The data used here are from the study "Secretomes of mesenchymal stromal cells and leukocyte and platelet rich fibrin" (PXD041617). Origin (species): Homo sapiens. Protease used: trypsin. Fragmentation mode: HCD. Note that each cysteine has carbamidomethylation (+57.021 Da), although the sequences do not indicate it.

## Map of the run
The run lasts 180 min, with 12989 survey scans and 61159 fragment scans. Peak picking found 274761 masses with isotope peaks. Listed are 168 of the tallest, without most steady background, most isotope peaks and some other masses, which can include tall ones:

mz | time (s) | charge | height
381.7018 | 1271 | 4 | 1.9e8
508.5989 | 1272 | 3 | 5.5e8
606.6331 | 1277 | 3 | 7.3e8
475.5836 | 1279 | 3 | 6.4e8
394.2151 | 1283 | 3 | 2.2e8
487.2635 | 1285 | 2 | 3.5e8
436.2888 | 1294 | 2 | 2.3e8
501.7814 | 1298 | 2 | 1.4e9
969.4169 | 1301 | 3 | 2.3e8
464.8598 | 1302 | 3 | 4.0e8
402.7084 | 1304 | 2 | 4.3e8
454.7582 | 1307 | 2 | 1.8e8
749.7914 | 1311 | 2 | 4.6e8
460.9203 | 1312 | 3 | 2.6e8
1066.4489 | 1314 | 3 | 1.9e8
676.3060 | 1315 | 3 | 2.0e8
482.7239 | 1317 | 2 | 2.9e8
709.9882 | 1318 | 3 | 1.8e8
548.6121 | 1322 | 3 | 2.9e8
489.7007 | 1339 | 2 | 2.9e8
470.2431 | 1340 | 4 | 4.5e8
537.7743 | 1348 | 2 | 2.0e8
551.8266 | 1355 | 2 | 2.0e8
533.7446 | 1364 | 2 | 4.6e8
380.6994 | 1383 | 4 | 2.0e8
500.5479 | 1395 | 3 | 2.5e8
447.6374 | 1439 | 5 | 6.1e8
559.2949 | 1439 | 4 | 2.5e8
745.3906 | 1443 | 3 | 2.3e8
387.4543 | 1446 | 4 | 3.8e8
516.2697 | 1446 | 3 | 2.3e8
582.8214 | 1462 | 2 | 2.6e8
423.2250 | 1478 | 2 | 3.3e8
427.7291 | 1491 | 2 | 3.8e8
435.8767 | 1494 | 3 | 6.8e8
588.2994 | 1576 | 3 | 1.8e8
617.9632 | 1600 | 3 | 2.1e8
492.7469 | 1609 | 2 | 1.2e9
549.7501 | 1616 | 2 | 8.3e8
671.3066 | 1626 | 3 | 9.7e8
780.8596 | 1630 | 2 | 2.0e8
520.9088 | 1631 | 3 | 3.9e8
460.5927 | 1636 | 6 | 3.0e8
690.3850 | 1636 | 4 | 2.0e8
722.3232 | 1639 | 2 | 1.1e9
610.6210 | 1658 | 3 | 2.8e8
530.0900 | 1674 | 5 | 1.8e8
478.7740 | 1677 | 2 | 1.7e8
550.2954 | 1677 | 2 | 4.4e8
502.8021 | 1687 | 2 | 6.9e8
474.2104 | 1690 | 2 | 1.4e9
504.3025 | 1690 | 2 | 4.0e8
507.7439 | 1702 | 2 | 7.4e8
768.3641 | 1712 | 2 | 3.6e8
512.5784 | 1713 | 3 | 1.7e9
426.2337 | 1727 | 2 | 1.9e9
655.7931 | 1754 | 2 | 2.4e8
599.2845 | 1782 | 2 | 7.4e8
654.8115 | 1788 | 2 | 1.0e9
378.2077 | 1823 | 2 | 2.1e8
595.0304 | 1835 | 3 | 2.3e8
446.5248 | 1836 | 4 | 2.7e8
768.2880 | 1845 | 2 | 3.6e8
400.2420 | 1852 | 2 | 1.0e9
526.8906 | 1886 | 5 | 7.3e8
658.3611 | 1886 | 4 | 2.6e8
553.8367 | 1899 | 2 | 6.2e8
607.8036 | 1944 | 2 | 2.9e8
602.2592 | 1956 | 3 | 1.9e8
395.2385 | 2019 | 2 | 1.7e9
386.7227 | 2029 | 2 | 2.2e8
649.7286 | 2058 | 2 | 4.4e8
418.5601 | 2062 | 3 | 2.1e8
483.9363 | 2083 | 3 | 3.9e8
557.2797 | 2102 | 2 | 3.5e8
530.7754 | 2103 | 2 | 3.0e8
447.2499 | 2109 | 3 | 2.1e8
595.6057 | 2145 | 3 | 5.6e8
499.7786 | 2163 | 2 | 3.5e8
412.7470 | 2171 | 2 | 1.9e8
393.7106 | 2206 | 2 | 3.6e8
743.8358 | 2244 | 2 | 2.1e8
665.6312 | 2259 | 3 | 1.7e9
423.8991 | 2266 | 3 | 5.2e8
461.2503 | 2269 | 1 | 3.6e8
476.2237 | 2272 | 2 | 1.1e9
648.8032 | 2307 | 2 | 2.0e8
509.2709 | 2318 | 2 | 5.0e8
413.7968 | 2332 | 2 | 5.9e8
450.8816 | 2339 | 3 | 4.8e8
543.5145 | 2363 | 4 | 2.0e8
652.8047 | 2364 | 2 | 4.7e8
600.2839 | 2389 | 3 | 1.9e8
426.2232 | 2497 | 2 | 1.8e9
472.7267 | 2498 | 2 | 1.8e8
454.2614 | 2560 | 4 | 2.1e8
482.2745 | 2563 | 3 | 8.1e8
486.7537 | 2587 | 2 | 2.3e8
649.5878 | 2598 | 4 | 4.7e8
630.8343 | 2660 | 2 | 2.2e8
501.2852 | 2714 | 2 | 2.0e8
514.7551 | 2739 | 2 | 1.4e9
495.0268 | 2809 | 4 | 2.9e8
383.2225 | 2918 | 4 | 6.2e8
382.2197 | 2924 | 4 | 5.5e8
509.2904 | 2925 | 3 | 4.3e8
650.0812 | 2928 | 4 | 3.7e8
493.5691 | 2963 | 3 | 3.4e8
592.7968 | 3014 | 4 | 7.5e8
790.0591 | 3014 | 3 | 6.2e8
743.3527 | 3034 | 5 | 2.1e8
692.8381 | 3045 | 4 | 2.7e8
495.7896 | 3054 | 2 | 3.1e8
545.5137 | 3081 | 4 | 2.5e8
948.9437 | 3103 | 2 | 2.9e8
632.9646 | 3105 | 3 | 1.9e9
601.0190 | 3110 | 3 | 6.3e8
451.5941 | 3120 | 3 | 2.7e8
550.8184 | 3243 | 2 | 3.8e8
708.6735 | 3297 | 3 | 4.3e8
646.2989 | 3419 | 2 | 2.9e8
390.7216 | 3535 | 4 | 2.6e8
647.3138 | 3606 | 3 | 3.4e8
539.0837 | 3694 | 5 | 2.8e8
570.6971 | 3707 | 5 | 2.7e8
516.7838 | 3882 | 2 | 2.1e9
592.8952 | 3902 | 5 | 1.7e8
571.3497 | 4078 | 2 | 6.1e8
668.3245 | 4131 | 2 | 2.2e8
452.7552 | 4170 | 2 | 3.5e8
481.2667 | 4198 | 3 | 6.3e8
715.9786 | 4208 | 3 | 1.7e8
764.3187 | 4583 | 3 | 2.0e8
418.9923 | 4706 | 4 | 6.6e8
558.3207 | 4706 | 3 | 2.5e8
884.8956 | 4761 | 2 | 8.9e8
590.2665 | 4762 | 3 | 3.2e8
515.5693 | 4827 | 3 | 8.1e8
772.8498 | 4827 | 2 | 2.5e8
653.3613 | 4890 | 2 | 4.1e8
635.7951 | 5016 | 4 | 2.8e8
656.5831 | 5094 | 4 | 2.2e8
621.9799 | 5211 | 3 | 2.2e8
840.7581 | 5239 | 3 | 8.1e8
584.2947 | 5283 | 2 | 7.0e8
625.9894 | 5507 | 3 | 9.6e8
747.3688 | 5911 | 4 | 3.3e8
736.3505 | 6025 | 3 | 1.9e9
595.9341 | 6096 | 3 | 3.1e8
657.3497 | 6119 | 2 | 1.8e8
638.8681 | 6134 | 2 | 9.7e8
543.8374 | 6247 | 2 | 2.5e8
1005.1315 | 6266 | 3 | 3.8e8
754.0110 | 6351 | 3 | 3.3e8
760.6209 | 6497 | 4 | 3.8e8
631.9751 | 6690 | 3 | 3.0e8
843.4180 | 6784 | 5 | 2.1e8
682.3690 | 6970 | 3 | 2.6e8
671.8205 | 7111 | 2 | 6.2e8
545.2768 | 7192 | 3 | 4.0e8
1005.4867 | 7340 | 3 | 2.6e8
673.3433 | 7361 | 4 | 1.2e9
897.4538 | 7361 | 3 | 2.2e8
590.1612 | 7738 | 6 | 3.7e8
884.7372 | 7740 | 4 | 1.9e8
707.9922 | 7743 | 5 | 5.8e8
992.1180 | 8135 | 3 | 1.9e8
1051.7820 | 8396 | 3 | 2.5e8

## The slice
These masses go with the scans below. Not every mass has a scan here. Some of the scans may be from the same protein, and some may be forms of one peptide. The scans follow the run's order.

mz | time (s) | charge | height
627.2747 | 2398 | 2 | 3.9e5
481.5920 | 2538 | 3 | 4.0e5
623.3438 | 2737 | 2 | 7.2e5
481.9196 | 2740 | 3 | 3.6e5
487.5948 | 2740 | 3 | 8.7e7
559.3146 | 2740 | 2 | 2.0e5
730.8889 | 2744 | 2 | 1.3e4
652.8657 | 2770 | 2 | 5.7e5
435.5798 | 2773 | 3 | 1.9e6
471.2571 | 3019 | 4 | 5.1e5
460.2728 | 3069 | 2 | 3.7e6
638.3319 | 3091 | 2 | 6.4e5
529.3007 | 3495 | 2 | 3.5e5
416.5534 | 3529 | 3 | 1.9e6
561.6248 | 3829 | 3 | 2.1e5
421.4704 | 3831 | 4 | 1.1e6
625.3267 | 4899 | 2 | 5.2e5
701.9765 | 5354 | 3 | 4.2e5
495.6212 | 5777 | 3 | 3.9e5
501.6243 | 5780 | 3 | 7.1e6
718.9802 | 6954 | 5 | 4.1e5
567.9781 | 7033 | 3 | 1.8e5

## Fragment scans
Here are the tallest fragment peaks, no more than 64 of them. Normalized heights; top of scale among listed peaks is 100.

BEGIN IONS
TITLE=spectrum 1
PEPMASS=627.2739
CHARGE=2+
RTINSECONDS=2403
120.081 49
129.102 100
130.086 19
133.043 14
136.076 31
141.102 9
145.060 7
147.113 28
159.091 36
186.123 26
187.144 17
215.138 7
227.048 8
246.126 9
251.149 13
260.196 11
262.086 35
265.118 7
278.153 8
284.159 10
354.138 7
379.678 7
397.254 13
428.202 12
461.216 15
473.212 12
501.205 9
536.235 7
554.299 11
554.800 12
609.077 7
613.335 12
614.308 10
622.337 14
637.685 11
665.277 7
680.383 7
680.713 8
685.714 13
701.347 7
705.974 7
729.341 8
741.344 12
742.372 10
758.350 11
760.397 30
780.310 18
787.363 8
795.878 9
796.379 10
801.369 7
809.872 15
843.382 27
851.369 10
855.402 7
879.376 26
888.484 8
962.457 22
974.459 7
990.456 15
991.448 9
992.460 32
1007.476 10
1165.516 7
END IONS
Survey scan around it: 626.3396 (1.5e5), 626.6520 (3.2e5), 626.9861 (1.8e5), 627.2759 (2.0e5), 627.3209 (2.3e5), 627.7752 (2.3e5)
Rank 1: TCLVDEEEMK 99%
Source protein: Inter-alpha-trypsin inhibitor heavy chain H1 (ITIH1, P19827)
Assignments:
* 129.102 = y1-H2O
* 130.086 = y1-NH3
* 133.043 = imm. C(cam)
* 147.113 = y1
* 262.086 = b2
* 278.153 = y2
* 536.235 = y4
* 665.277 = y5
* 780.310 = y6
* 879.376 = y7
* 974.459 = y8-H2O
* 992.460 = y8

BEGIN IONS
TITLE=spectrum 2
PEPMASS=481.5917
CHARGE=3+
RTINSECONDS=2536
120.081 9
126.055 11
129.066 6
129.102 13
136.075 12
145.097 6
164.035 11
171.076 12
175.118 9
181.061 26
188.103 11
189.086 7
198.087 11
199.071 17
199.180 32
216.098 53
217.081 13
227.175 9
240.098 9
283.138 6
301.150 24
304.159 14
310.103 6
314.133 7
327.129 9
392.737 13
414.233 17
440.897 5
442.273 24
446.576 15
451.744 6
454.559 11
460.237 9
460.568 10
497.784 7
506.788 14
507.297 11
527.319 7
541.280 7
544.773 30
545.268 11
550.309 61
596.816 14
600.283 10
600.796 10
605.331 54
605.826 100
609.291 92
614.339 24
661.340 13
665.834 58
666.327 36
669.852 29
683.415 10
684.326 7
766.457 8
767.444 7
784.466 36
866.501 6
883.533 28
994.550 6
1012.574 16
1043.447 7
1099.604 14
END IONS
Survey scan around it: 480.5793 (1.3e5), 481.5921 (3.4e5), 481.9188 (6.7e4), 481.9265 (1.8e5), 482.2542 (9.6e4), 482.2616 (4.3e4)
Rank 1: SQQSEVTRILD(-h2o)GK 90%
Source protein: SH3 domain-binding glutamic acid-rich-like protein 3 (SH3BGRL3, Q9H299)
Assignments:
* 129.102 = y1-H2O
* 188.103 = a2
* 189.086 = int SE-CO
* 198.087 = b2-H2O
* 199.071 = b2-NH3
* 199.180 = int IL-CO
* 216.098 = b2
* 217.081 = int SE
* 227.175 = int IL
* 283.138 = y3-H2O
* 301.150 = y3
* 327.129 = b3-NH3
* 392.737 = y7^2
* 414.233 = y4
* 442.273 = y8^2
* 497.784 = y9-H2O^2
* 506.788 = y9^2
* 527.319 = y5
* 550.309 = y10^2
* 605.331 = y11-H2O^2
* 605.826 = y11-NH3^2
* 614.339 = y11^2
* 669.852 = y12-NH3^2
* 683.415 = y6
* 766.457 = y7-H2O
* 767.444 = y7-NH3
* 784.466 = y7
* 866.501 = y8-NH3
* 883.533 = y8
* 1012.574 = y9
* 1099.604 = y10

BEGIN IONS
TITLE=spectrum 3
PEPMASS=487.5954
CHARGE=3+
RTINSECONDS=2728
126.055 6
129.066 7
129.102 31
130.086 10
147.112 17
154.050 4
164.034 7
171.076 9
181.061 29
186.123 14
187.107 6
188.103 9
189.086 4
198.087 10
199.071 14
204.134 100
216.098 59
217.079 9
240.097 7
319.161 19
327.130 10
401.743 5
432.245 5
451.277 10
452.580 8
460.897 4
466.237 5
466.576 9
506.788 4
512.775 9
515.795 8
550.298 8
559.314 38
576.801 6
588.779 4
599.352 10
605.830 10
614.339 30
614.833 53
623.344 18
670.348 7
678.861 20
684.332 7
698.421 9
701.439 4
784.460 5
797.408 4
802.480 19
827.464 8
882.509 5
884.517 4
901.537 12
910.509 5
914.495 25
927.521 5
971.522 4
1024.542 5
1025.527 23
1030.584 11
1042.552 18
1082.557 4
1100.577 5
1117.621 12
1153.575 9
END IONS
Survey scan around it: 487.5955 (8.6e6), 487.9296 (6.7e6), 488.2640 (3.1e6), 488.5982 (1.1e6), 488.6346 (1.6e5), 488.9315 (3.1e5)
Relative to scan 2, the neutral mass is about 18.01 Da heavier. The peaks in common include that scan's b2. Moved by the same mass, divided by the ion's charge: scan 2's y3 to 319.161, y4 to 432.245, y7 to 802.480, y7^2 to 401.743, y8^2 to 451.277.
Rank 1: SQQSEVTRILDGK 99%
Source protein: SH3 domain-binding glutamic acid-rich-like protein 3 (SH3BGRL3, Q9H299)
Assignments:
* 129.102 = y1-H2O
* 130.086 = y1-NH3
* 147.112 = y1
* 186.123 = y2-H2O
* 187.107 = y2-NH3
* 188.103 = a2
* 198.087 = b2-H2O
* 199.071 = b2-NH3
* 204.134 = y2
* 216.098 = b2
* 319.161 = y3
* 327.130 = b3-NH3
* 401.743 = y7^2
* 432.245 = y4
* 451.277 = y8^2
* 506.788 = y9-H2O^2
* 515.795 = y9^2
* 559.314 = y10^2
* 614.339 = y11-H2O^2
* 614.833 = y11-NH3^2
* 623.344 = y11^2
* 678.861 = y12-NH3^2
* 784.460 = y7-H2O
* 802.480 = y7
* 884.517 = y8-NH3
* 1030.584 = y9
* 1117.621 = y10

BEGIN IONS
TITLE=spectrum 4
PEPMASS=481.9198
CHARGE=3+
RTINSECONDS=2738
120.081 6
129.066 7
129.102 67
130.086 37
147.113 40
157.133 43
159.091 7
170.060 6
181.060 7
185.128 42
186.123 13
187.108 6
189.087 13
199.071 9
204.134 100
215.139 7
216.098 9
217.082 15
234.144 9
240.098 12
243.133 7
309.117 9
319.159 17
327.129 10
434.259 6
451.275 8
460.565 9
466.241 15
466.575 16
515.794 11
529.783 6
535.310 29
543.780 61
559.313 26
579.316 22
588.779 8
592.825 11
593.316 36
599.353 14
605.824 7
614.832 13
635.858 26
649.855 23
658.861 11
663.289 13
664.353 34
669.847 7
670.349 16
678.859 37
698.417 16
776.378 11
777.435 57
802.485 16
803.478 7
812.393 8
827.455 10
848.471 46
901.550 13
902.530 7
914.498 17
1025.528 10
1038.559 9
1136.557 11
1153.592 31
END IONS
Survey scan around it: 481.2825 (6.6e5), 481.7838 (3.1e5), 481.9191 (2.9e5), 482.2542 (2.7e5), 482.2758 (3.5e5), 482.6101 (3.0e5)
Compared with scan 3, the neutral mass is about 17.03 Da lighter. The peaks in common include scan 3's b2, y1, y2, y3, y7, y8^2, y9^2 and y10^2. Shifted by that mass, divided by the ion's charge: that scan's y11^2 to 614.832.
Rank 1: SQQ(-nh3)SEVTRILDGK 85% or none of these 15%
Source protein: SH3 domain-binding glutamic acid-rich-like protein 3 (SH3BGRL3, Q9H299)
Assignments:
* 129.102 = y1-H2O
* 130.086 = y1-NH3
* 147.113 = y1
* 186.123 = y2-H2O
* 187.108 = y2-NH3
* 199.071 = b2-NH3
* 204.134 = y2
* 216.098 = b2
* 309.117 = b3-H2O
* 319.159 = y3
* 327.129 = b3
* 451.275 = y8^2
* 515.794 = y9^2
* 559.313 = y10^2
* 605.824 = y11-H2O^2
* 614.832 = y11^2
* 669.847 = y12-H2O^2
* 670.349 = y12-NH3^2
* 678.859 = y12^2
* 802.485 = y7
* 901.550 = y8

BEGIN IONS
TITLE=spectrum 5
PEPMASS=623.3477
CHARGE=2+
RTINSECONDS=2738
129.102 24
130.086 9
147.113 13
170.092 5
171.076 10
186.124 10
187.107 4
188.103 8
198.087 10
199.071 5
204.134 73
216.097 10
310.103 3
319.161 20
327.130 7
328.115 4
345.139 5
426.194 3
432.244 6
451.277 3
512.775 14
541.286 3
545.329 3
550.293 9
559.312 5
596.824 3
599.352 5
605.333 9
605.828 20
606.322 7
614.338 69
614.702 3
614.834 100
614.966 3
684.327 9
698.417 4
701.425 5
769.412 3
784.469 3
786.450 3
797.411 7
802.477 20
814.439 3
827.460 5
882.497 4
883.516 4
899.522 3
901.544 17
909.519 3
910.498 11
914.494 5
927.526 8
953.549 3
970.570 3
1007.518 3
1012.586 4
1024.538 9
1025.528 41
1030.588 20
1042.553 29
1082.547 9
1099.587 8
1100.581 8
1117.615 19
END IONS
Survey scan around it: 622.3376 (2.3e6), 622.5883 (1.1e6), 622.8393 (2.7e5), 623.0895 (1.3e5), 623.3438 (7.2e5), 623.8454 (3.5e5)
Compared with scan 3, the neutral mass is about 215.08 Da lighter. Shared peaks include that scan's y2, y3, y4, y7, y8^2, y9, y10 and y10^2.
Rank 1: QSEVTRILDGK 90%
Source protein: SH3 domain-binding glutamic acid-rich-like protein 3 (SH3BGRL3, Q9H299)
Assignments:
* 129.102 = y1-H2O
* 130.086 = y1-NH3
* 147.113 = y1
* 186.124 = y2-H2O
* 187.107 = y2-NH3
* 188.103 = a2
* 198.087 = b2-H2O
* 199.071 = b2-NH3
* 204.134 = y2
* 216.097 = b2
* 319.161 = y3
* 327.130 = b3-H2O
* 328.115 = b3-NH3
* 345.139 = b3
* 426.194 = b4-H2O
* 432.244 = y4
* 451.277 = y8^2
* 512.775 = b9-H2O^2
* 541.286 = b10-H2O^2
* 545.329 = y5
* 550.293 = b10^2
* 559.312 = y10^2
* 614.338 = prec-H2O^2
* 614.834 = prec-NH3^2
* 684.327 = b6-NH3
* 701.425 = y6
* 784.469 = y7-H2O
* 786.450 = a7
* 797.411 = b7-NH3
* 802.477 = y7
* 814.439 = b7
* 901.544 = y8
* 909.519 = b8-H2O
* 910.498 = b8-NH3
* 927.526 = b8
* 1012.586 = y9-H2O
* 1024.538 = b9-H2O
* 1025.528 = b9-NH3
* 1030.588 = y9
* 1042.553 = b9
* 1082.547 = b10-NH3
* 1117.615 = y10

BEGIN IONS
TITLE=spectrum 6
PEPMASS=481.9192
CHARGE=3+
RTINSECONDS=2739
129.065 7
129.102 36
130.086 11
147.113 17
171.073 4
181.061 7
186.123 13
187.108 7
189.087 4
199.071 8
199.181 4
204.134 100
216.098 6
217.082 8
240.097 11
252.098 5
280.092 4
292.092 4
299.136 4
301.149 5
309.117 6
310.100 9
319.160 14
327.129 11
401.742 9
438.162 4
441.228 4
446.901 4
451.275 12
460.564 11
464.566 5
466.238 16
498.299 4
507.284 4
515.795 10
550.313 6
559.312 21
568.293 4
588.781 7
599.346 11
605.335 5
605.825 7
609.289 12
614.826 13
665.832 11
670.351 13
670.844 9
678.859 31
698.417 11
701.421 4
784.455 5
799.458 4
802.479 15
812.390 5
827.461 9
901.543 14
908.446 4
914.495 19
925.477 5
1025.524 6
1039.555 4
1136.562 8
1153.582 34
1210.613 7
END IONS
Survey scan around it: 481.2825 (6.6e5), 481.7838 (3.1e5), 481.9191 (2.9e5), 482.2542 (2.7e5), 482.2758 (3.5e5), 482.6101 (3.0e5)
Same precursor as scan 4 and at about the same time. Recurring here: that scan's y3, y7, y8, y8^2, y9^2, y10^2, y11^2 and y12^2.
Rank 1: SQQ(-nh3)SEVTRILDGK 90%
Source protein: SH3 domain-binding glutamic acid-rich-like protein 3 (SH3BGRL3, Q9H299)
Assignments:
* 129.102 = y1-H2O
* 130.086 = y1-NH3
* 147.113 = y1
* 186.123 = y2-H2O
* 187.108 = y2-NH3
* 189.087 = int SE-CO
* 199.071 = b2-NH3
* 204.134 = y2
* 216.098 = b2
* 217.082 = int SE
* 240.097 = int QQ(-nh3)
* 299.136 = a3
* 301.149 = y3-H2O
* 309.117 = b3-H2O
* 310.100 = b3-NH3
* 319.160 = y3
* 327.129 = b3
* 401.742 = y7^2
* 451.275 = y8^2
* 498.299 = int RILD
* 507.284 = y9-NH3^2
* 515.795 = y9^2
* 550.313 = y10-H2O^2
* 559.312 = y10^2
* 605.825 = y11-H2O^2
* 614.826 = y11^2
* 670.351 = y12-NH3^2
* 678.859 = y12^2
* 701.421 = y6
* 802.479 = y7
* 901.543 = y8

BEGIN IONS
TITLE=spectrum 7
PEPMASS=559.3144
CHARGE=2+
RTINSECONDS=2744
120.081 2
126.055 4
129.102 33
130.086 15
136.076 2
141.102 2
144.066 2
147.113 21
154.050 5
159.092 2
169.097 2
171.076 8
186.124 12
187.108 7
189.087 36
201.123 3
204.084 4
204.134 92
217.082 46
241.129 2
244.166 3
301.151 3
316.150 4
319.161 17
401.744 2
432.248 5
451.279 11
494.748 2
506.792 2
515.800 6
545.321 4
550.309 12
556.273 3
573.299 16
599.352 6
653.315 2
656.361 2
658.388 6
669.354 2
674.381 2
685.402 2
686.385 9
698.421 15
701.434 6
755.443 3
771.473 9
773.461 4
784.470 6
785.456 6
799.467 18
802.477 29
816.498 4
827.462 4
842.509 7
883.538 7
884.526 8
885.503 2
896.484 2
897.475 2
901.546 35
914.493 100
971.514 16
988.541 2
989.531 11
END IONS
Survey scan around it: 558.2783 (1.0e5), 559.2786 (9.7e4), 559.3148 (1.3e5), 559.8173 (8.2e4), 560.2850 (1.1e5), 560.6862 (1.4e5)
Against scan 5, this peptide measures about 128.07 Da lighter. Recurring here: scan 5's y1, y2, y3, y4, y6, y7, y8 and y8^2. Shifted by that mass: scan 5's b7 to 686.385 (b6 here), b8 to 799.467 (b7 here), b9 to 914.493 (b8 here).
Rank 1: SEVTRILDGK 99%
Source protein: SH3 domain-binding glutamic acid-rich-like protein 3 (SH3BGRL3, Q9H299)
Assignments:
* 129.102 = y1-H2O
* 130.086 = y1-NH3
* 147.113 = y1
* 186.124 = y2-H2O
* 187.108 = y2-NH3
* 189.087 = a2
* 201.123 = int VT
* 204.134 = y2
* 217.082 = b2
* 301.151 = y3-H2O
* 316.150 = b3
* 319.161 = y3
* 401.744 = y7^2
* 432.248 = y4
* 451.279 = y8^2
* 506.792 = y9-H2O^2
* 515.800 = y9^2
* 550.309 = prec-H2O^2
* 556.273 = b5-NH3
* 573.299 = b5
* 658.388 = a6
* 669.354 = b6-NH3
* 686.385 = b6
* 701.434 = y6
* 771.473 = a7
* 784.470 = y7-H2O
* 785.456 = y7-NH3
* 799.467 = b7
* 802.477 = y7
* 883.538 = y8-H2O
* 884.526 = y8-NH3
* 896.484 = b8-H2O
* 897.475 = b8-NH3
* 901.546 = y8
* 914.493 = b8
* 971.514 = b9

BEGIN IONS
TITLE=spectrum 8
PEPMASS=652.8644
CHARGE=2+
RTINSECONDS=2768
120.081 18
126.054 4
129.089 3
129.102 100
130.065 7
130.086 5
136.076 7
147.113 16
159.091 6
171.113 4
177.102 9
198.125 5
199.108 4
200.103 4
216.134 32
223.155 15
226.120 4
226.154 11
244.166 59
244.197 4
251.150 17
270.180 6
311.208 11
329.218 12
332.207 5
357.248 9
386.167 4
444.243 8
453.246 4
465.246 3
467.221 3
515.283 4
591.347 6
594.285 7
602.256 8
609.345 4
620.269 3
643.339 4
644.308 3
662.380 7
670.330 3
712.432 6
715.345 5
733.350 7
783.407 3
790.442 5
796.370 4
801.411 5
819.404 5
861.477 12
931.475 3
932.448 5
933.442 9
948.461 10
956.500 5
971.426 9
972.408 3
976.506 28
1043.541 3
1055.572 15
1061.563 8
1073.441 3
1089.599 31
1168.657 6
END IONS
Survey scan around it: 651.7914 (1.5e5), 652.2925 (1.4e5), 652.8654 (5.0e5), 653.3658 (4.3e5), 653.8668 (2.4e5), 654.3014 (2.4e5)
Rank 1: SKLDAQASFLPK 99%
Source protein: Inter-alpha-trypsin inhibitor heavy chain H1 (ITIH1, P19827)
Assignments:
* 120.081 = imm. F
* 129.102 = y1-H2O
* 130.086 = y1-NH3
* 147.113 = y1
* 198.125 = b2-H2O
* 199.108 = b2-NH3
* 200.103 = int AQ
* 216.134 = b2
* 226.154 = y2-H2O
* 244.166 = y2
* 311.208 = b3-H2O
* 329.218 = b3
* 357.248 = y3
* 386.167 = int DAQA
* 444.243 = b4
* 515.283 = b5
* 591.347 = y5
* 609.345 = y11^2
* 643.339 = b6
* 662.380 = y6
* 783.407 = b8-H2O
* 790.442 = y7
* 801.411 = b8
* 861.477 = y8
* 948.461 = b9
* 976.506 = y9
* 1043.541 = b10-H2O
* 1061.563 = b10
* 1089.599 = y10

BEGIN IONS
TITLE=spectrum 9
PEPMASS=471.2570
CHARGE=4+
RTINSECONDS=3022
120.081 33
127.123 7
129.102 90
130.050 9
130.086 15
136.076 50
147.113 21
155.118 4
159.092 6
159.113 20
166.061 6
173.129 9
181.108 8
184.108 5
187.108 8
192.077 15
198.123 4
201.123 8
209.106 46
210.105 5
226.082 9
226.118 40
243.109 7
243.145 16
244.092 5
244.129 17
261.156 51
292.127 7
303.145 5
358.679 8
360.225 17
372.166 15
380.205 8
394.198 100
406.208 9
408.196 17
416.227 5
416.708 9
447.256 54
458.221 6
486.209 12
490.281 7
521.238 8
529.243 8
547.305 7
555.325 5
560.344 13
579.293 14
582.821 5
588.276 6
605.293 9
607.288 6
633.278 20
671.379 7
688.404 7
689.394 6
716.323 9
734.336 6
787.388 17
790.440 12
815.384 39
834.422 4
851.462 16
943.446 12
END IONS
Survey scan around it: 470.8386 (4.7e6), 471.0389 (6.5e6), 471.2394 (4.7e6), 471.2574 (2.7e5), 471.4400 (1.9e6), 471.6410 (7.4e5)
Rank 1: (ac)-SGLRVYSTSVTGSREIK 35% or none of these 65%
Source protein: SH3 domain-binding glutamic acid-rich-like protein 3 (SH3BGRL3, Q9H299), if the peptide is right
Assignments:
* 129.102 = y1-H2O
* 130.050 = b1
* 130.086 = y1-NH3
* 136.076 = imm. Y
* 147.113 = y1
* 555.325 = b5
* 671.379 = y6-H2O
* 689.394 = y6
* 790.440 = y7

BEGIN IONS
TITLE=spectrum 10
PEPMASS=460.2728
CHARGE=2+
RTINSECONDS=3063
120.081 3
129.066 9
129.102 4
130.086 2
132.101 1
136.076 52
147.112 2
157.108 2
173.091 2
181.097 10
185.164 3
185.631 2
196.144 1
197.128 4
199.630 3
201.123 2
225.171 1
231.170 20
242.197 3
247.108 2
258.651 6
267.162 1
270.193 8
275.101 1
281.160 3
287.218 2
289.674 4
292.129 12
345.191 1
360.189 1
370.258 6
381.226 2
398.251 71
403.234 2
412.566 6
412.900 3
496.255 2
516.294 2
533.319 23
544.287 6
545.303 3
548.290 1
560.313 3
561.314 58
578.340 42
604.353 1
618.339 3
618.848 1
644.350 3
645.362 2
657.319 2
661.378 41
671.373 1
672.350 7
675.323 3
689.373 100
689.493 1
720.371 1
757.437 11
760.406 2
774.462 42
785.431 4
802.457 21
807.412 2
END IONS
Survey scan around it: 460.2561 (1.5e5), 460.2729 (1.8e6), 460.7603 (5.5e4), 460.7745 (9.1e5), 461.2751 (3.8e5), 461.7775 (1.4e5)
Rank 1: RIQYQLV 95%
Source protein: SH3 domain-binding glutamic acid-rich-like protein 3 (SH3BGRL3, Q9H299)
Assignments:
* 136.076 = imm. Y
* 231.170 = y2
* 242.197 = a2
* 270.193 = b2
* 281.160 = b4^2
* 292.129 = int QY
* 345.191 = b5^2
* 370.258 = a3
* 381.226 = b3-NH3
* 398.251 = b3
* 533.319 = a4
* 544.287 = b4-NH3
* 561.314 = b4
* 661.378 = a5
* 672.350 = b5-NH3
* 689.373 = b5
* 774.462 = a6
* 785.431 = b6-NH3
* 802.457 = b6

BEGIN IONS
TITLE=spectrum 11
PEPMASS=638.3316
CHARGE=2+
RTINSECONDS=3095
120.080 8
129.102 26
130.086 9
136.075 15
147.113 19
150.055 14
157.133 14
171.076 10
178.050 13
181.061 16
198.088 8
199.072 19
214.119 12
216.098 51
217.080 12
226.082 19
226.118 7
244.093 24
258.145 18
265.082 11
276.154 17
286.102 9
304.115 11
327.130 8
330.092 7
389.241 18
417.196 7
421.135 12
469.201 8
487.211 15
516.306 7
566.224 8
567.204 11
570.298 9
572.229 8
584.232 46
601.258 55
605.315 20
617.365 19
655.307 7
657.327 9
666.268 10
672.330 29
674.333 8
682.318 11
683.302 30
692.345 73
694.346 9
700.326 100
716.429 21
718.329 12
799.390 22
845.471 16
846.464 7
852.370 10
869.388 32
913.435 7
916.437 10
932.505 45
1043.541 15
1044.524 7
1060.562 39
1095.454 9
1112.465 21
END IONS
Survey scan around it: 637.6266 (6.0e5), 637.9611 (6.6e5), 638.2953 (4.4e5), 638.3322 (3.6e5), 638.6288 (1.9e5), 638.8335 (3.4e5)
Compared with scan 3, the neutral mass is about 185.12 Da lighter. Recurring here: scan 3's b2. Shifted by that mass: that scan's y7 to 617.365 (y5 here), y9 to 845.471 (y7 here), y10 to 932.505 (y8 here).
Rank 1: SQQSEVTRILD 99%
Source protein: SH3 domain-binding glutamic acid-rich-like protein 3 (SH3BGRL3, Q9H299)
Assignments:
* 198.088 = b2-H2O
* 199.072 = b2-NH3
* 216.098 = b2
* 327.130 = b3-NH3
* 417.196 = int SEVT
* 617.365 = y5
* 716.429 = y6
* 845.471 = y7
* 932.505 = y8
* 1043.541 = y9-NH3
* 1060.562 = y9

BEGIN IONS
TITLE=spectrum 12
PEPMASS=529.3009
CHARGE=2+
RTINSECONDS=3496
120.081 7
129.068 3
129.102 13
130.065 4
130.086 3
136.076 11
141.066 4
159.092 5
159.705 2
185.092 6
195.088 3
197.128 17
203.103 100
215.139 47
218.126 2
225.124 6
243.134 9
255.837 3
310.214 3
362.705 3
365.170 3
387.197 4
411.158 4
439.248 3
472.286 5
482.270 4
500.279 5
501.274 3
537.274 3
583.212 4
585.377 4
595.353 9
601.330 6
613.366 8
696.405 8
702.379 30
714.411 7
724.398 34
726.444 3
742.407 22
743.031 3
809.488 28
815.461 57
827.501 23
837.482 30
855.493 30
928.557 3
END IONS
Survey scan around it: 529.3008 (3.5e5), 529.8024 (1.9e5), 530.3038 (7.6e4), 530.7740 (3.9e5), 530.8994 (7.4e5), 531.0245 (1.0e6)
Rank 1: ELLTRELPS 99%
Source protein: Protein S100-A4 (S100A4, P26447)
Assignments:
* 185.092 = y2-H2O
* 203.103 = y2
* 215.139 = a2
* 225.124 = b2-H2O
* 243.134 = b2
* 362.705 = b6-H2O^2
* 387.197 = int TRE
* 500.279 = int LTRE
* 595.353 = b5-H2O
* 601.330 = y5
* 613.366 = b5
* 702.379 = y6
* 714.411 = a6
* 724.398 = b6-H2O
* 742.407 = b6
* 815.461 = y7
* 827.501 = a7
* 837.482 = b7-H2O
* 855.493 = b7

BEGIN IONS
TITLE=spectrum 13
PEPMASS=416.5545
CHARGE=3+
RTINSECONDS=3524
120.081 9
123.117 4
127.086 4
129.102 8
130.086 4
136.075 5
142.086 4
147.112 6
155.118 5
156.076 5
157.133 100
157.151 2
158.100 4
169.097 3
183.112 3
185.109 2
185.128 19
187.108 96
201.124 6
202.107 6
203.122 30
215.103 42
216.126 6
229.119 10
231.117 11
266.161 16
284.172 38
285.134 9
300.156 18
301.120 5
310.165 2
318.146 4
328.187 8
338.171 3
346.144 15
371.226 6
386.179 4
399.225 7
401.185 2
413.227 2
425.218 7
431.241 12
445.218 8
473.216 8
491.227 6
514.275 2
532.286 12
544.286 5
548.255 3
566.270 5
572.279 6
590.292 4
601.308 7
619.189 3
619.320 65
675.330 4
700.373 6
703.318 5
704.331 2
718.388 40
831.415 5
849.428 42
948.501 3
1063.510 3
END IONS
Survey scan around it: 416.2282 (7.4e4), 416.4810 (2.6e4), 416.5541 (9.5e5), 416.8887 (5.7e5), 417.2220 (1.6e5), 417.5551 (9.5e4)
Rank 1: ALDVMVSTFHK 99%
Source protein: Protein S100-A4 (S100A4, P26447)
Assignments:
* 120.081 = imm. F
* 129.102 = y1-H2O
* 130.086 = y1-NH3
* 147.112 = y1
* 157.133 = a2
* 169.097 = int VS-H2O
* 185.128 = b2
* 187.108 = int VS
* 201.124 = int LD-CO
* 203.122 = int VM-CO
* 215.103 = int DV
* 216.126 = y3^2
* 229.119 = int LD
* 231.117 = int VM
* 266.161 = y2-H2O
* 284.172 = y2
* 285.134 = int FH
* 300.156 = b3
* 310.165 = y5^2
* 318.146 = int MVS
* 328.187 = int LDV
* 346.144 = int DVM
* 371.226 = a4
* 399.225 = b4
* 413.227 = y3-H2O
* 425.218 = y7^2
* 431.241 = y3
* 473.216 = int STFH
* 514.275 = y4-H2O
* 532.286 = y4
* 601.308 = y5-H2O
* 619.320 = y5
* 700.373 = y6-H2O
* 718.388 = y6
* 831.415 = y7-H2O
* 849.428 = y7
* 948.501 = y8

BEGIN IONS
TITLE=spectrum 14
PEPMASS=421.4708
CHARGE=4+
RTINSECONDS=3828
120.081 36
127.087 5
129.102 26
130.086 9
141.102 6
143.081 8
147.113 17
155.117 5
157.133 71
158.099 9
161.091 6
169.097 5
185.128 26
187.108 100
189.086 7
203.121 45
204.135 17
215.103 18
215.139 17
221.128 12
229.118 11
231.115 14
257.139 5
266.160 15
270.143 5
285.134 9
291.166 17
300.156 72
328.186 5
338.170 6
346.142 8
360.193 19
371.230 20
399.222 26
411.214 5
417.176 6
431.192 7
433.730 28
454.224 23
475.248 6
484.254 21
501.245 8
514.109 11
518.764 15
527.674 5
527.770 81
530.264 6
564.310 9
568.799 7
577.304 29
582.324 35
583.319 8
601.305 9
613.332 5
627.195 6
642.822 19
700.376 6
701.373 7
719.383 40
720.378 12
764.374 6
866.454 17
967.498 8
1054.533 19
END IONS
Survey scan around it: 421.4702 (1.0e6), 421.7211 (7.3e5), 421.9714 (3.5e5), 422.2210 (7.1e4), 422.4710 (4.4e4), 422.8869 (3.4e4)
Relative to scan 13, this peptide measures about 435.21 Da heavier. Shared peaks include that scan's b2, b3, b4 and y1. Moved by the same mass, divided by the ion's charge: scan 13's y2 to 719.383 (y6 here), y3 to 866.454 (y7 here), y3^2 to 433.730 (y7^2 here), y4 to 967.498 (y8 here), y5 to 1054.533 (y9 here).
Rank 1: ALDVMVSTFHKYSGK 99%
Source protein: Protein S100-A4 (S100A4, P26447)
Assignments:
* 120.081 = imm. F
* 129.102 = y1-H2O
* 130.086 = y1-NH3
* 147.113 = y1
* 157.133 = a2
* 161.091 = int ST-CO
* 185.128 = b2
* 187.108 = y2-NH3
* 189.086 = int ST
* 203.121 = int VM-CO
* 204.135 = y2
* 215.103 = int DV
* 229.118 = int LD
* 231.115 = int VM
* 257.139 = int FH-CO
* 266.160 = int HK
* 285.134 = int FH
* 291.166 = y3
* 300.156 = b3
* 328.186 = int LDV
* 346.142 = int DVM
* 360.193 = y6^2
* 371.230 = a4
* 399.222 = b4
* 433.730 = y7^2
* 475.248 = y8-H2O^2
* 484.254 = y8^2
* 518.764 = y9-H2O^2
* 527.770 = y9^2
* 530.264 = b5
* 564.310 = y5-H2O
* 577.304 = y10^2
* 582.324 = y5
* 642.822 = y11^2
* 701.373 = y6-H2O
* 719.383 = y6
* 866.454 = y7
* 967.498 = y8
* 1054.533 = y9

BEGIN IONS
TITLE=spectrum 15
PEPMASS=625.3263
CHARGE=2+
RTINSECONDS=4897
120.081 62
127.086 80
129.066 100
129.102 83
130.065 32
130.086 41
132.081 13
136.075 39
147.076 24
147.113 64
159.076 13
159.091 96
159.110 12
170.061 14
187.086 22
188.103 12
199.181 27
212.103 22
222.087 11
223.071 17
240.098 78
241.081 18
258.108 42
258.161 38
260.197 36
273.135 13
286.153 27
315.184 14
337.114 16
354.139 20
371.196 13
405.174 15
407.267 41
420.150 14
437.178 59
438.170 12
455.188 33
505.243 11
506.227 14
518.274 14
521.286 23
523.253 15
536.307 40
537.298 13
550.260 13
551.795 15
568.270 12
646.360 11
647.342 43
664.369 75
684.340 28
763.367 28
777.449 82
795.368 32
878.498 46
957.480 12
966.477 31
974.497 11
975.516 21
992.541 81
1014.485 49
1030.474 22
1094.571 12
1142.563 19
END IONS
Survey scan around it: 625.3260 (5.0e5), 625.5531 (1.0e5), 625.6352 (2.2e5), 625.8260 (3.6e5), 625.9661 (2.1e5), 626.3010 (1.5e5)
Rank 1: EQNTLQEFLK 99%
Source protein: SH3 domain-binding glutamic acid-rich-like protein 3 (SH3BGRL3, Q9H299)
Assignments:
* 120.081 = imm. F
* 129.102 = y1-H2O
* 130.086 = y1-NH3
* 147.113 = y1
* 240.098 = b2-H2O
* 241.081 = b2-NH3
* 258.108 = b2
* 260.197 = y2
* 354.139 = b3-H2O
* 405.174 = int QEF
* 407.267 = y3
* 455.188 = b4-H2O
* 536.307 = y4
* 551.795 = y9-H2O^2
* 568.270 = b5-H2O
* 646.360 = y5-H2O
* 647.342 = y5-NH3
* 664.369 = y5
* 777.449 = y6
* 878.498 = y7
* 975.516 = y8-NH3
* 992.541 = y8

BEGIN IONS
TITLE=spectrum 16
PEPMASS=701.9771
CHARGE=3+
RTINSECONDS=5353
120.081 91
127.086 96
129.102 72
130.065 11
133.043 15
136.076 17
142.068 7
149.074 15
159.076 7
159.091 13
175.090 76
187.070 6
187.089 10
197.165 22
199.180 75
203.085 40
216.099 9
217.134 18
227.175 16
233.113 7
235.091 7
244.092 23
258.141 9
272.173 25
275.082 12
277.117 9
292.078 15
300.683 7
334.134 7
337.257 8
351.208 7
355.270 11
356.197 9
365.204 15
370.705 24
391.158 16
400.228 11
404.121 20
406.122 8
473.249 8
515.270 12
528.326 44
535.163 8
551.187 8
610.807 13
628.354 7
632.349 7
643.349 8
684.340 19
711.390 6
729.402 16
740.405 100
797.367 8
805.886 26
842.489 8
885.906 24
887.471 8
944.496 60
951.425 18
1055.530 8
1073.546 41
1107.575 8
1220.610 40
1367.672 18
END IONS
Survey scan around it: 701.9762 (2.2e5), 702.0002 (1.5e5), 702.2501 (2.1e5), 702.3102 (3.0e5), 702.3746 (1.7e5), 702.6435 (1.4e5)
Rank 1: AMMCNEFFEGFPDKQPR 99%
Source protein: Protein S100-A4 (S100A4, P26447)
Assignments:
* 120.081 = imm. F
* 133.043 = imm. C(cam)
* 159.076 = int EG-CO
* 175.090 = a2
* 187.070 = int EG
* 203.085 = b2
* 216.099 = int NE-CO
* 244.092 = int NE
* 272.173 = y2
* 275.082 = int CN
* 277.117 = int EF
* 292.078 = int MC
* 370.705 = y6^2
* 400.228 = y3
* 404.121 = int CNE
* 406.122 = int MCN
* 528.326 = y4
* 535.163 = int MCNE
* 610.807 = y10^2
* 643.349 = y5
* 684.340 = y11^2
* 740.405 = y6
* 797.367 = y13-NH3^2
* 805.886 = y13^2
* 885.906 = y14^2
* 887.471 = y7
* 944.496 = y8
* 951.425 = y15^2
* 1055.530 = y9-H2O
* 1073.546 = y9
* 1220.610 = y10
* 1367.672 = y11

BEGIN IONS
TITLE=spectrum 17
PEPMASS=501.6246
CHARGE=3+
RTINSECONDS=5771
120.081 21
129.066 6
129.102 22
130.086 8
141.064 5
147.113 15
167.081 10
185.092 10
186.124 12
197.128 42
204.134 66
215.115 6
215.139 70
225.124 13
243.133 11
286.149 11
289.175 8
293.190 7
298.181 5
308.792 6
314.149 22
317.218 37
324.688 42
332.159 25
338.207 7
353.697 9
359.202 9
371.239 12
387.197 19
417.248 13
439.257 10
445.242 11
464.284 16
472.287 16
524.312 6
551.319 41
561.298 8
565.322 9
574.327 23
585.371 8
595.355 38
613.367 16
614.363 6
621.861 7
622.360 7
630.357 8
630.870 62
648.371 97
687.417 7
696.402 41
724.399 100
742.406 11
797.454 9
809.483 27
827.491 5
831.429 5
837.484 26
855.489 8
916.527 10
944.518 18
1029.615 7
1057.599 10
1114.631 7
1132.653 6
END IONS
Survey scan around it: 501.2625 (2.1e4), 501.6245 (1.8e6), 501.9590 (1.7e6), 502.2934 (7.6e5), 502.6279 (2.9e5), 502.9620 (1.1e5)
Compared with scan 12, this peptide measures about 445.26 Da heavier. Recurring here: scan 12's b2, b5, b6 and b7. Shifted by that mass: that scan's y2 to 648.371 (y6 here).
Rank 1: ELLTRELPSFLGK 99%
Source protein: Protein S100-A4 (S100A4, P26447)
Assignments:
* 120.081 = imm. F
* 129.102 = y1-H2O
* 130.086 = y1-NH3
* 147.113 = y1
* 167.081 = int PS-H2O
* 185.092 = int PS
* 186.124 = y2-H2O
* 204.134 = y2
* 215.139 = a2
* 225.124 = b2-H2O
* 243.133 = b2
* 286.149 = int RE
* 298.181 = b5-H2O^2
* 314.149 = int PSF-H2O
* 317.218 = y3
* 324.688 = y6^2
* 332.159 = int PSF
* 338.207 = b3-H2O
* 371.239 = int LTR
* 387.197 = int TRE
* 439.257 = b4-H2O
* 445.242 = int LPSF
* 464.284 = y4
* 551.319 = y5
* 565.322 = y10-H2O^2
* 574.327 = y10^2
* 585.371 = a5
* 595.355 = b5-H2O
* 613.367 = b5
* 621.861 = y11-H2O^2
* 622.360 = y11-NH3^2
* 630.357 = y6-H2O
* 630.870 = y11^2
* 648.371 = y6
* 687.417 = y12^2
* 724.399 = b6-H2O
* 742.406 = b6
* 837.484 = b7-H2O
* 855.489 = b7

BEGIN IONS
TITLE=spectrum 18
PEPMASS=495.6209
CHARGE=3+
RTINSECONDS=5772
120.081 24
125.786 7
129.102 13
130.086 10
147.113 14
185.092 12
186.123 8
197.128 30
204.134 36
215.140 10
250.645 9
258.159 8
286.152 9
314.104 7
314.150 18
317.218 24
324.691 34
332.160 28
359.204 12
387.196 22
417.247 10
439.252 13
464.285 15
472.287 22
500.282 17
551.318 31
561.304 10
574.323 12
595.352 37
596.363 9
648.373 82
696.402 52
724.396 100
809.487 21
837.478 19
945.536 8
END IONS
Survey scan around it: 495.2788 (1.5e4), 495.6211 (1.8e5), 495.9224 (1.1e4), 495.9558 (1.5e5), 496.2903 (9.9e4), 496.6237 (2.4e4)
Compared with scan 17, this peptide measures about 18.01 Da lighter. The peaks in common include that scan's y1, y2, y3, y4, y5, y6, y6^2 and y10^2. Shifted by that mass: scan 17's b5 to 595.352, b6 to 724.396, b7 to 837.478.
Rank 1: (pyro)-ELLTRELPSFLGK 75% or none of these 25%
Source protein: Protein S100-A4 (S100A4, P26447), if the peptide is right
Assignments:
* 120.081 = imm. F
* 129.102 = y1-H2O
* 130.086 = y1-NH3
* 147.113 = y1
* 185.092 = int PS
* 186.123 = y2-H2O
* 197.128 = a2
* 204.134 = y2
* 215.140 = int LT
* 286.152 = int RE
* 314.150 = int PSF-H2O
* 317.218 = y3
* 324.691 = y6^2
* 332.160 = int PSF
* 387.196 = int TRE
* 439.252 = b4
* 464.285 = y4
* 500.282 = int LTRE
* 551.318 = y5
* 574.323 = y10^2
* 595.352 = b5
* 648.373 = y6
* 696.402 = a6
* 724.396 = b6
* 809.487 = a7
* 837.478 = b7

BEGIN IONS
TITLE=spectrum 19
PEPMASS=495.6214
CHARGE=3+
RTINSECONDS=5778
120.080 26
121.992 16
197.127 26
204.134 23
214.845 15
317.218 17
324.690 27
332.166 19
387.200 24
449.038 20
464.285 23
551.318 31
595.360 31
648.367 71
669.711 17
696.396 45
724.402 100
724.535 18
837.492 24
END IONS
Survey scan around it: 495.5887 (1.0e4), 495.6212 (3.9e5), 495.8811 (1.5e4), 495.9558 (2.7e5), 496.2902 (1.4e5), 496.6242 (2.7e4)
Against scan 17, the neutral mass is about 18.01 Da lighter. Recurring here: scan 17's y2, y3, y4, y5, y6 and y6^2. Moved by the same mass: scan 17's b5 to 595.360, b6 to 724.402, b7 to 837.492.
Rank 1: (pyro)-ELLTRELPSFLGK 70% or none of these 30%
Source protein: Protein S100-A4 (S100A4, P26447), if the peptide is right
Assignments:
* 120.080 = imm. F
* 197.127 = a2
* 204.134 = y2
* 317.218 = y3
* 324.690 = y6^2
* 387.200 = int TRE
* 464.285 = y4
* 551.318 = y5
* 595.360 = b5
* 648.367 = y6
* 724.402 = b6
* 837.492 = b7

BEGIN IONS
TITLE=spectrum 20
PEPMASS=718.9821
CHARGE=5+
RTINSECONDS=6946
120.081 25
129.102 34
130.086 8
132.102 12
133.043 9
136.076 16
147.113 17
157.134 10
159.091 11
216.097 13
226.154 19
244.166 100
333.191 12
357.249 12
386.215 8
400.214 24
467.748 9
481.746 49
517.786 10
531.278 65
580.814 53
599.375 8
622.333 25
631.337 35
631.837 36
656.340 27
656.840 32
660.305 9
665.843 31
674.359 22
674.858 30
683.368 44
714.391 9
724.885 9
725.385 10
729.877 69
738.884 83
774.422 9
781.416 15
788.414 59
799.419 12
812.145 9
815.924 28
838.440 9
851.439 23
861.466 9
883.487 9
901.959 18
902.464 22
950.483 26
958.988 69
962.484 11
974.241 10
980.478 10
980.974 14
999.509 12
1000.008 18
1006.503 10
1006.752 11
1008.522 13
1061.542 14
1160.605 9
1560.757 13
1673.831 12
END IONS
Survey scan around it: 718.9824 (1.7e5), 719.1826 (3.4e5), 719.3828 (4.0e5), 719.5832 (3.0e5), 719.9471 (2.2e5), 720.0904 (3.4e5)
Rank 1: VTSRFAHYVVTSQVVNTANEAREVAFDLEIPK 98%
Source protein: Inter-alpha-trypsin inhibitor heavy chain H1 (ITIH1, P19827)
Assignments:
* 120.081 = imm. F
* 129.102 = y1-H2O
* 130.086 = y1-NH3
* 136.076 = imm. Y
* 147.113 = y1
* 216.097 = int SQ
* 226.154 = y2-H2O
* 244.166 = y2
* 357.249 = y3
* 400.214 = b7^2
* 481.746 = b8^2
* 531.278 = b9^2
* 580.814 = b10^2
* 599.375 = y5
* 622.333 = b11-H2O^2
* 631.337 = b11^2
* 631.837 = b11^2 isotope
* 665.843 = b12-H2O^2
* 674.858 = b12^2
* 729.877 = b13-H2O^2
* 738.884 = b13^2
* 781.416 = b7-H2O
* 788.414 = b14^2
* 799.419 = b7
* 815.924 = y14^2
* 851.439 = y15^2
* 861.466 = y7
* 901.959 = y16^2
* 902.464 = y16^2 isotope
* 950.483 = y17-NH3^2
* 958.988 = y17^2
* 962.484 = b8
* 999.509 = y18-H2O^2
* 1000.008 = y18-NH3^2
* 1008.522 = y18^2
* 1061.542 = b9
* 1160.605 = b10

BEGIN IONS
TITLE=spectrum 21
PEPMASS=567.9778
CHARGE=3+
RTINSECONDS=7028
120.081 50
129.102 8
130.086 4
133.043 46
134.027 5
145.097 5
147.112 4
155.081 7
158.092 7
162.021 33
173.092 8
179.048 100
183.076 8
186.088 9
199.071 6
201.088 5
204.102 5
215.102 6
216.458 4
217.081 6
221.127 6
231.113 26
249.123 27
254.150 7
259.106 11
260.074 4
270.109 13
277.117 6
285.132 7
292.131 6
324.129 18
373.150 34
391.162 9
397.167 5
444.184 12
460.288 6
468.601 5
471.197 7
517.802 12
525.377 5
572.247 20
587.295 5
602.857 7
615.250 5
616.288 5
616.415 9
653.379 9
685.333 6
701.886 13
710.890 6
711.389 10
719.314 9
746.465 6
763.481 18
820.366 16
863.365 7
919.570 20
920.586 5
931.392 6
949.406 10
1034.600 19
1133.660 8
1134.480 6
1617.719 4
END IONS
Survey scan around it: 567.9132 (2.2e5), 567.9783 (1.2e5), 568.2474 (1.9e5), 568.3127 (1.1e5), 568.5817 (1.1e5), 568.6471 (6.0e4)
Rank 1: (pyro)-QAVDTAVDGVFIRSLK 99%
Source protein: Inter-alpha-trypsin inhibitor heavy chain H1 (ITIH1, P19827)
Assignments:
* 120.081 = imm. F
* 129.102 = y1-H2O
* 130.086 = y1-NH3
* 147.112 = y1
* 155.081 = a2
* 183.076 = b2
* 254.150 = a3
* 397.167 = b4
* 460.288 = y8^2
* 517.802 = y9^2
* 602.857 = y11^2
* 616.415 = y5
* 653.379 = y12^2
* 701.886 = y13-H2O^2
* 710.890 = y13^2
* 711.389 = y13^2 isotope
* 763.481 = y6
* 919.570 = y8
* 1034.600 = y9
* 1133.660 = y10

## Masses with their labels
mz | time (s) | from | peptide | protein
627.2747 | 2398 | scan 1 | TCLVDEEEMK | ITIH1
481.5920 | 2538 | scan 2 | SQQSEVTRILD(-h2o)GK | SH3BGRL3
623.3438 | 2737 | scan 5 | QSEVTRILDGK | SH3BGRL3
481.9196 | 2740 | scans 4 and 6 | SQQ(-nh3)SEVTRILDGK | SH3BGRL3
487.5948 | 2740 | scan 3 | SQQSEVTRILDGK | SH3BGRL3
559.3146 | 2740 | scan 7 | SEVTRILDGK | SH3BGRL3
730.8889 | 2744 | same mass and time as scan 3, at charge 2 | SQQSEVTRILDGK | SH3BGRL3
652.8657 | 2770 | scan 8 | SKLDAQASFLPK | ITIH1
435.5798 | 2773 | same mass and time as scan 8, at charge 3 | SKLDAQASFLPK | ITIH1
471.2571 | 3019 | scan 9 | (ac)-SGLRVYSTSVTGSREIK (only a guess) | SH3BGRL3, if the peptide is right
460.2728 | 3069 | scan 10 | RIQYQLV | SH3BGRL3
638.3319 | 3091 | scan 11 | SQQSEVTRILD | SH3BGRL3
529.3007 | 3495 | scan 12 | ELLTRELPS | S100A4
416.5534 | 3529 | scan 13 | ALDVMVSTFHK | S100A4
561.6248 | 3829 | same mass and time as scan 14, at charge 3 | ALDVMVSTFHKYSGK | S100A4
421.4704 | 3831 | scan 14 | ALDVMVSTFHKYSGK | S100A4
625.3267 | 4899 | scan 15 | EQNTLQEFLK | SH3BGRL3
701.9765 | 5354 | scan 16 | AMMCNEFFEGFPDKQPR | S100A4
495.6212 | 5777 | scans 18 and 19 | (pyro)-ELLTRELPSFLGK (uncertain) | S100A4, if the peptide is right
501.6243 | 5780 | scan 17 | ELLTRELPSFLGK | S100A4
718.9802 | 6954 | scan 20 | VTSRFAHYVVTSQVVNTANEAREVAFDLEIPK | ITIH1
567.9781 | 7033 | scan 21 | (pyro)-QAVDTAVDGVFIRSLK | ITIH1

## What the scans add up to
- Scans 1, 8, 20 and 21: 4 peptides of Inter-alpha-trypsin inhibitor heavy chain H1 (ITIH1, P19827). These scans cover residues 42-57, 62-93, 203-214 and 539-548 of its 911 residues.
- Scans 2, 3, 4, 5, 6, 7, 10, 11 and 15: 6 peptides of SH3 domain-binding glutamic acid-rich-like protein 3 (SH3BGRL3, Q9H299). These scans cover residues 19-38 and 82-91 of its 93 residues. Scan 9 may belong here too.
- Scans 12, 13, 14, 16 and 17: 5 peptides of Protein S100-A4 (S100A4, P26447). These scans cover residues 8-22, 36-48 and 83-99 of its 101 residues. Scans 18 and 19 may belong here too.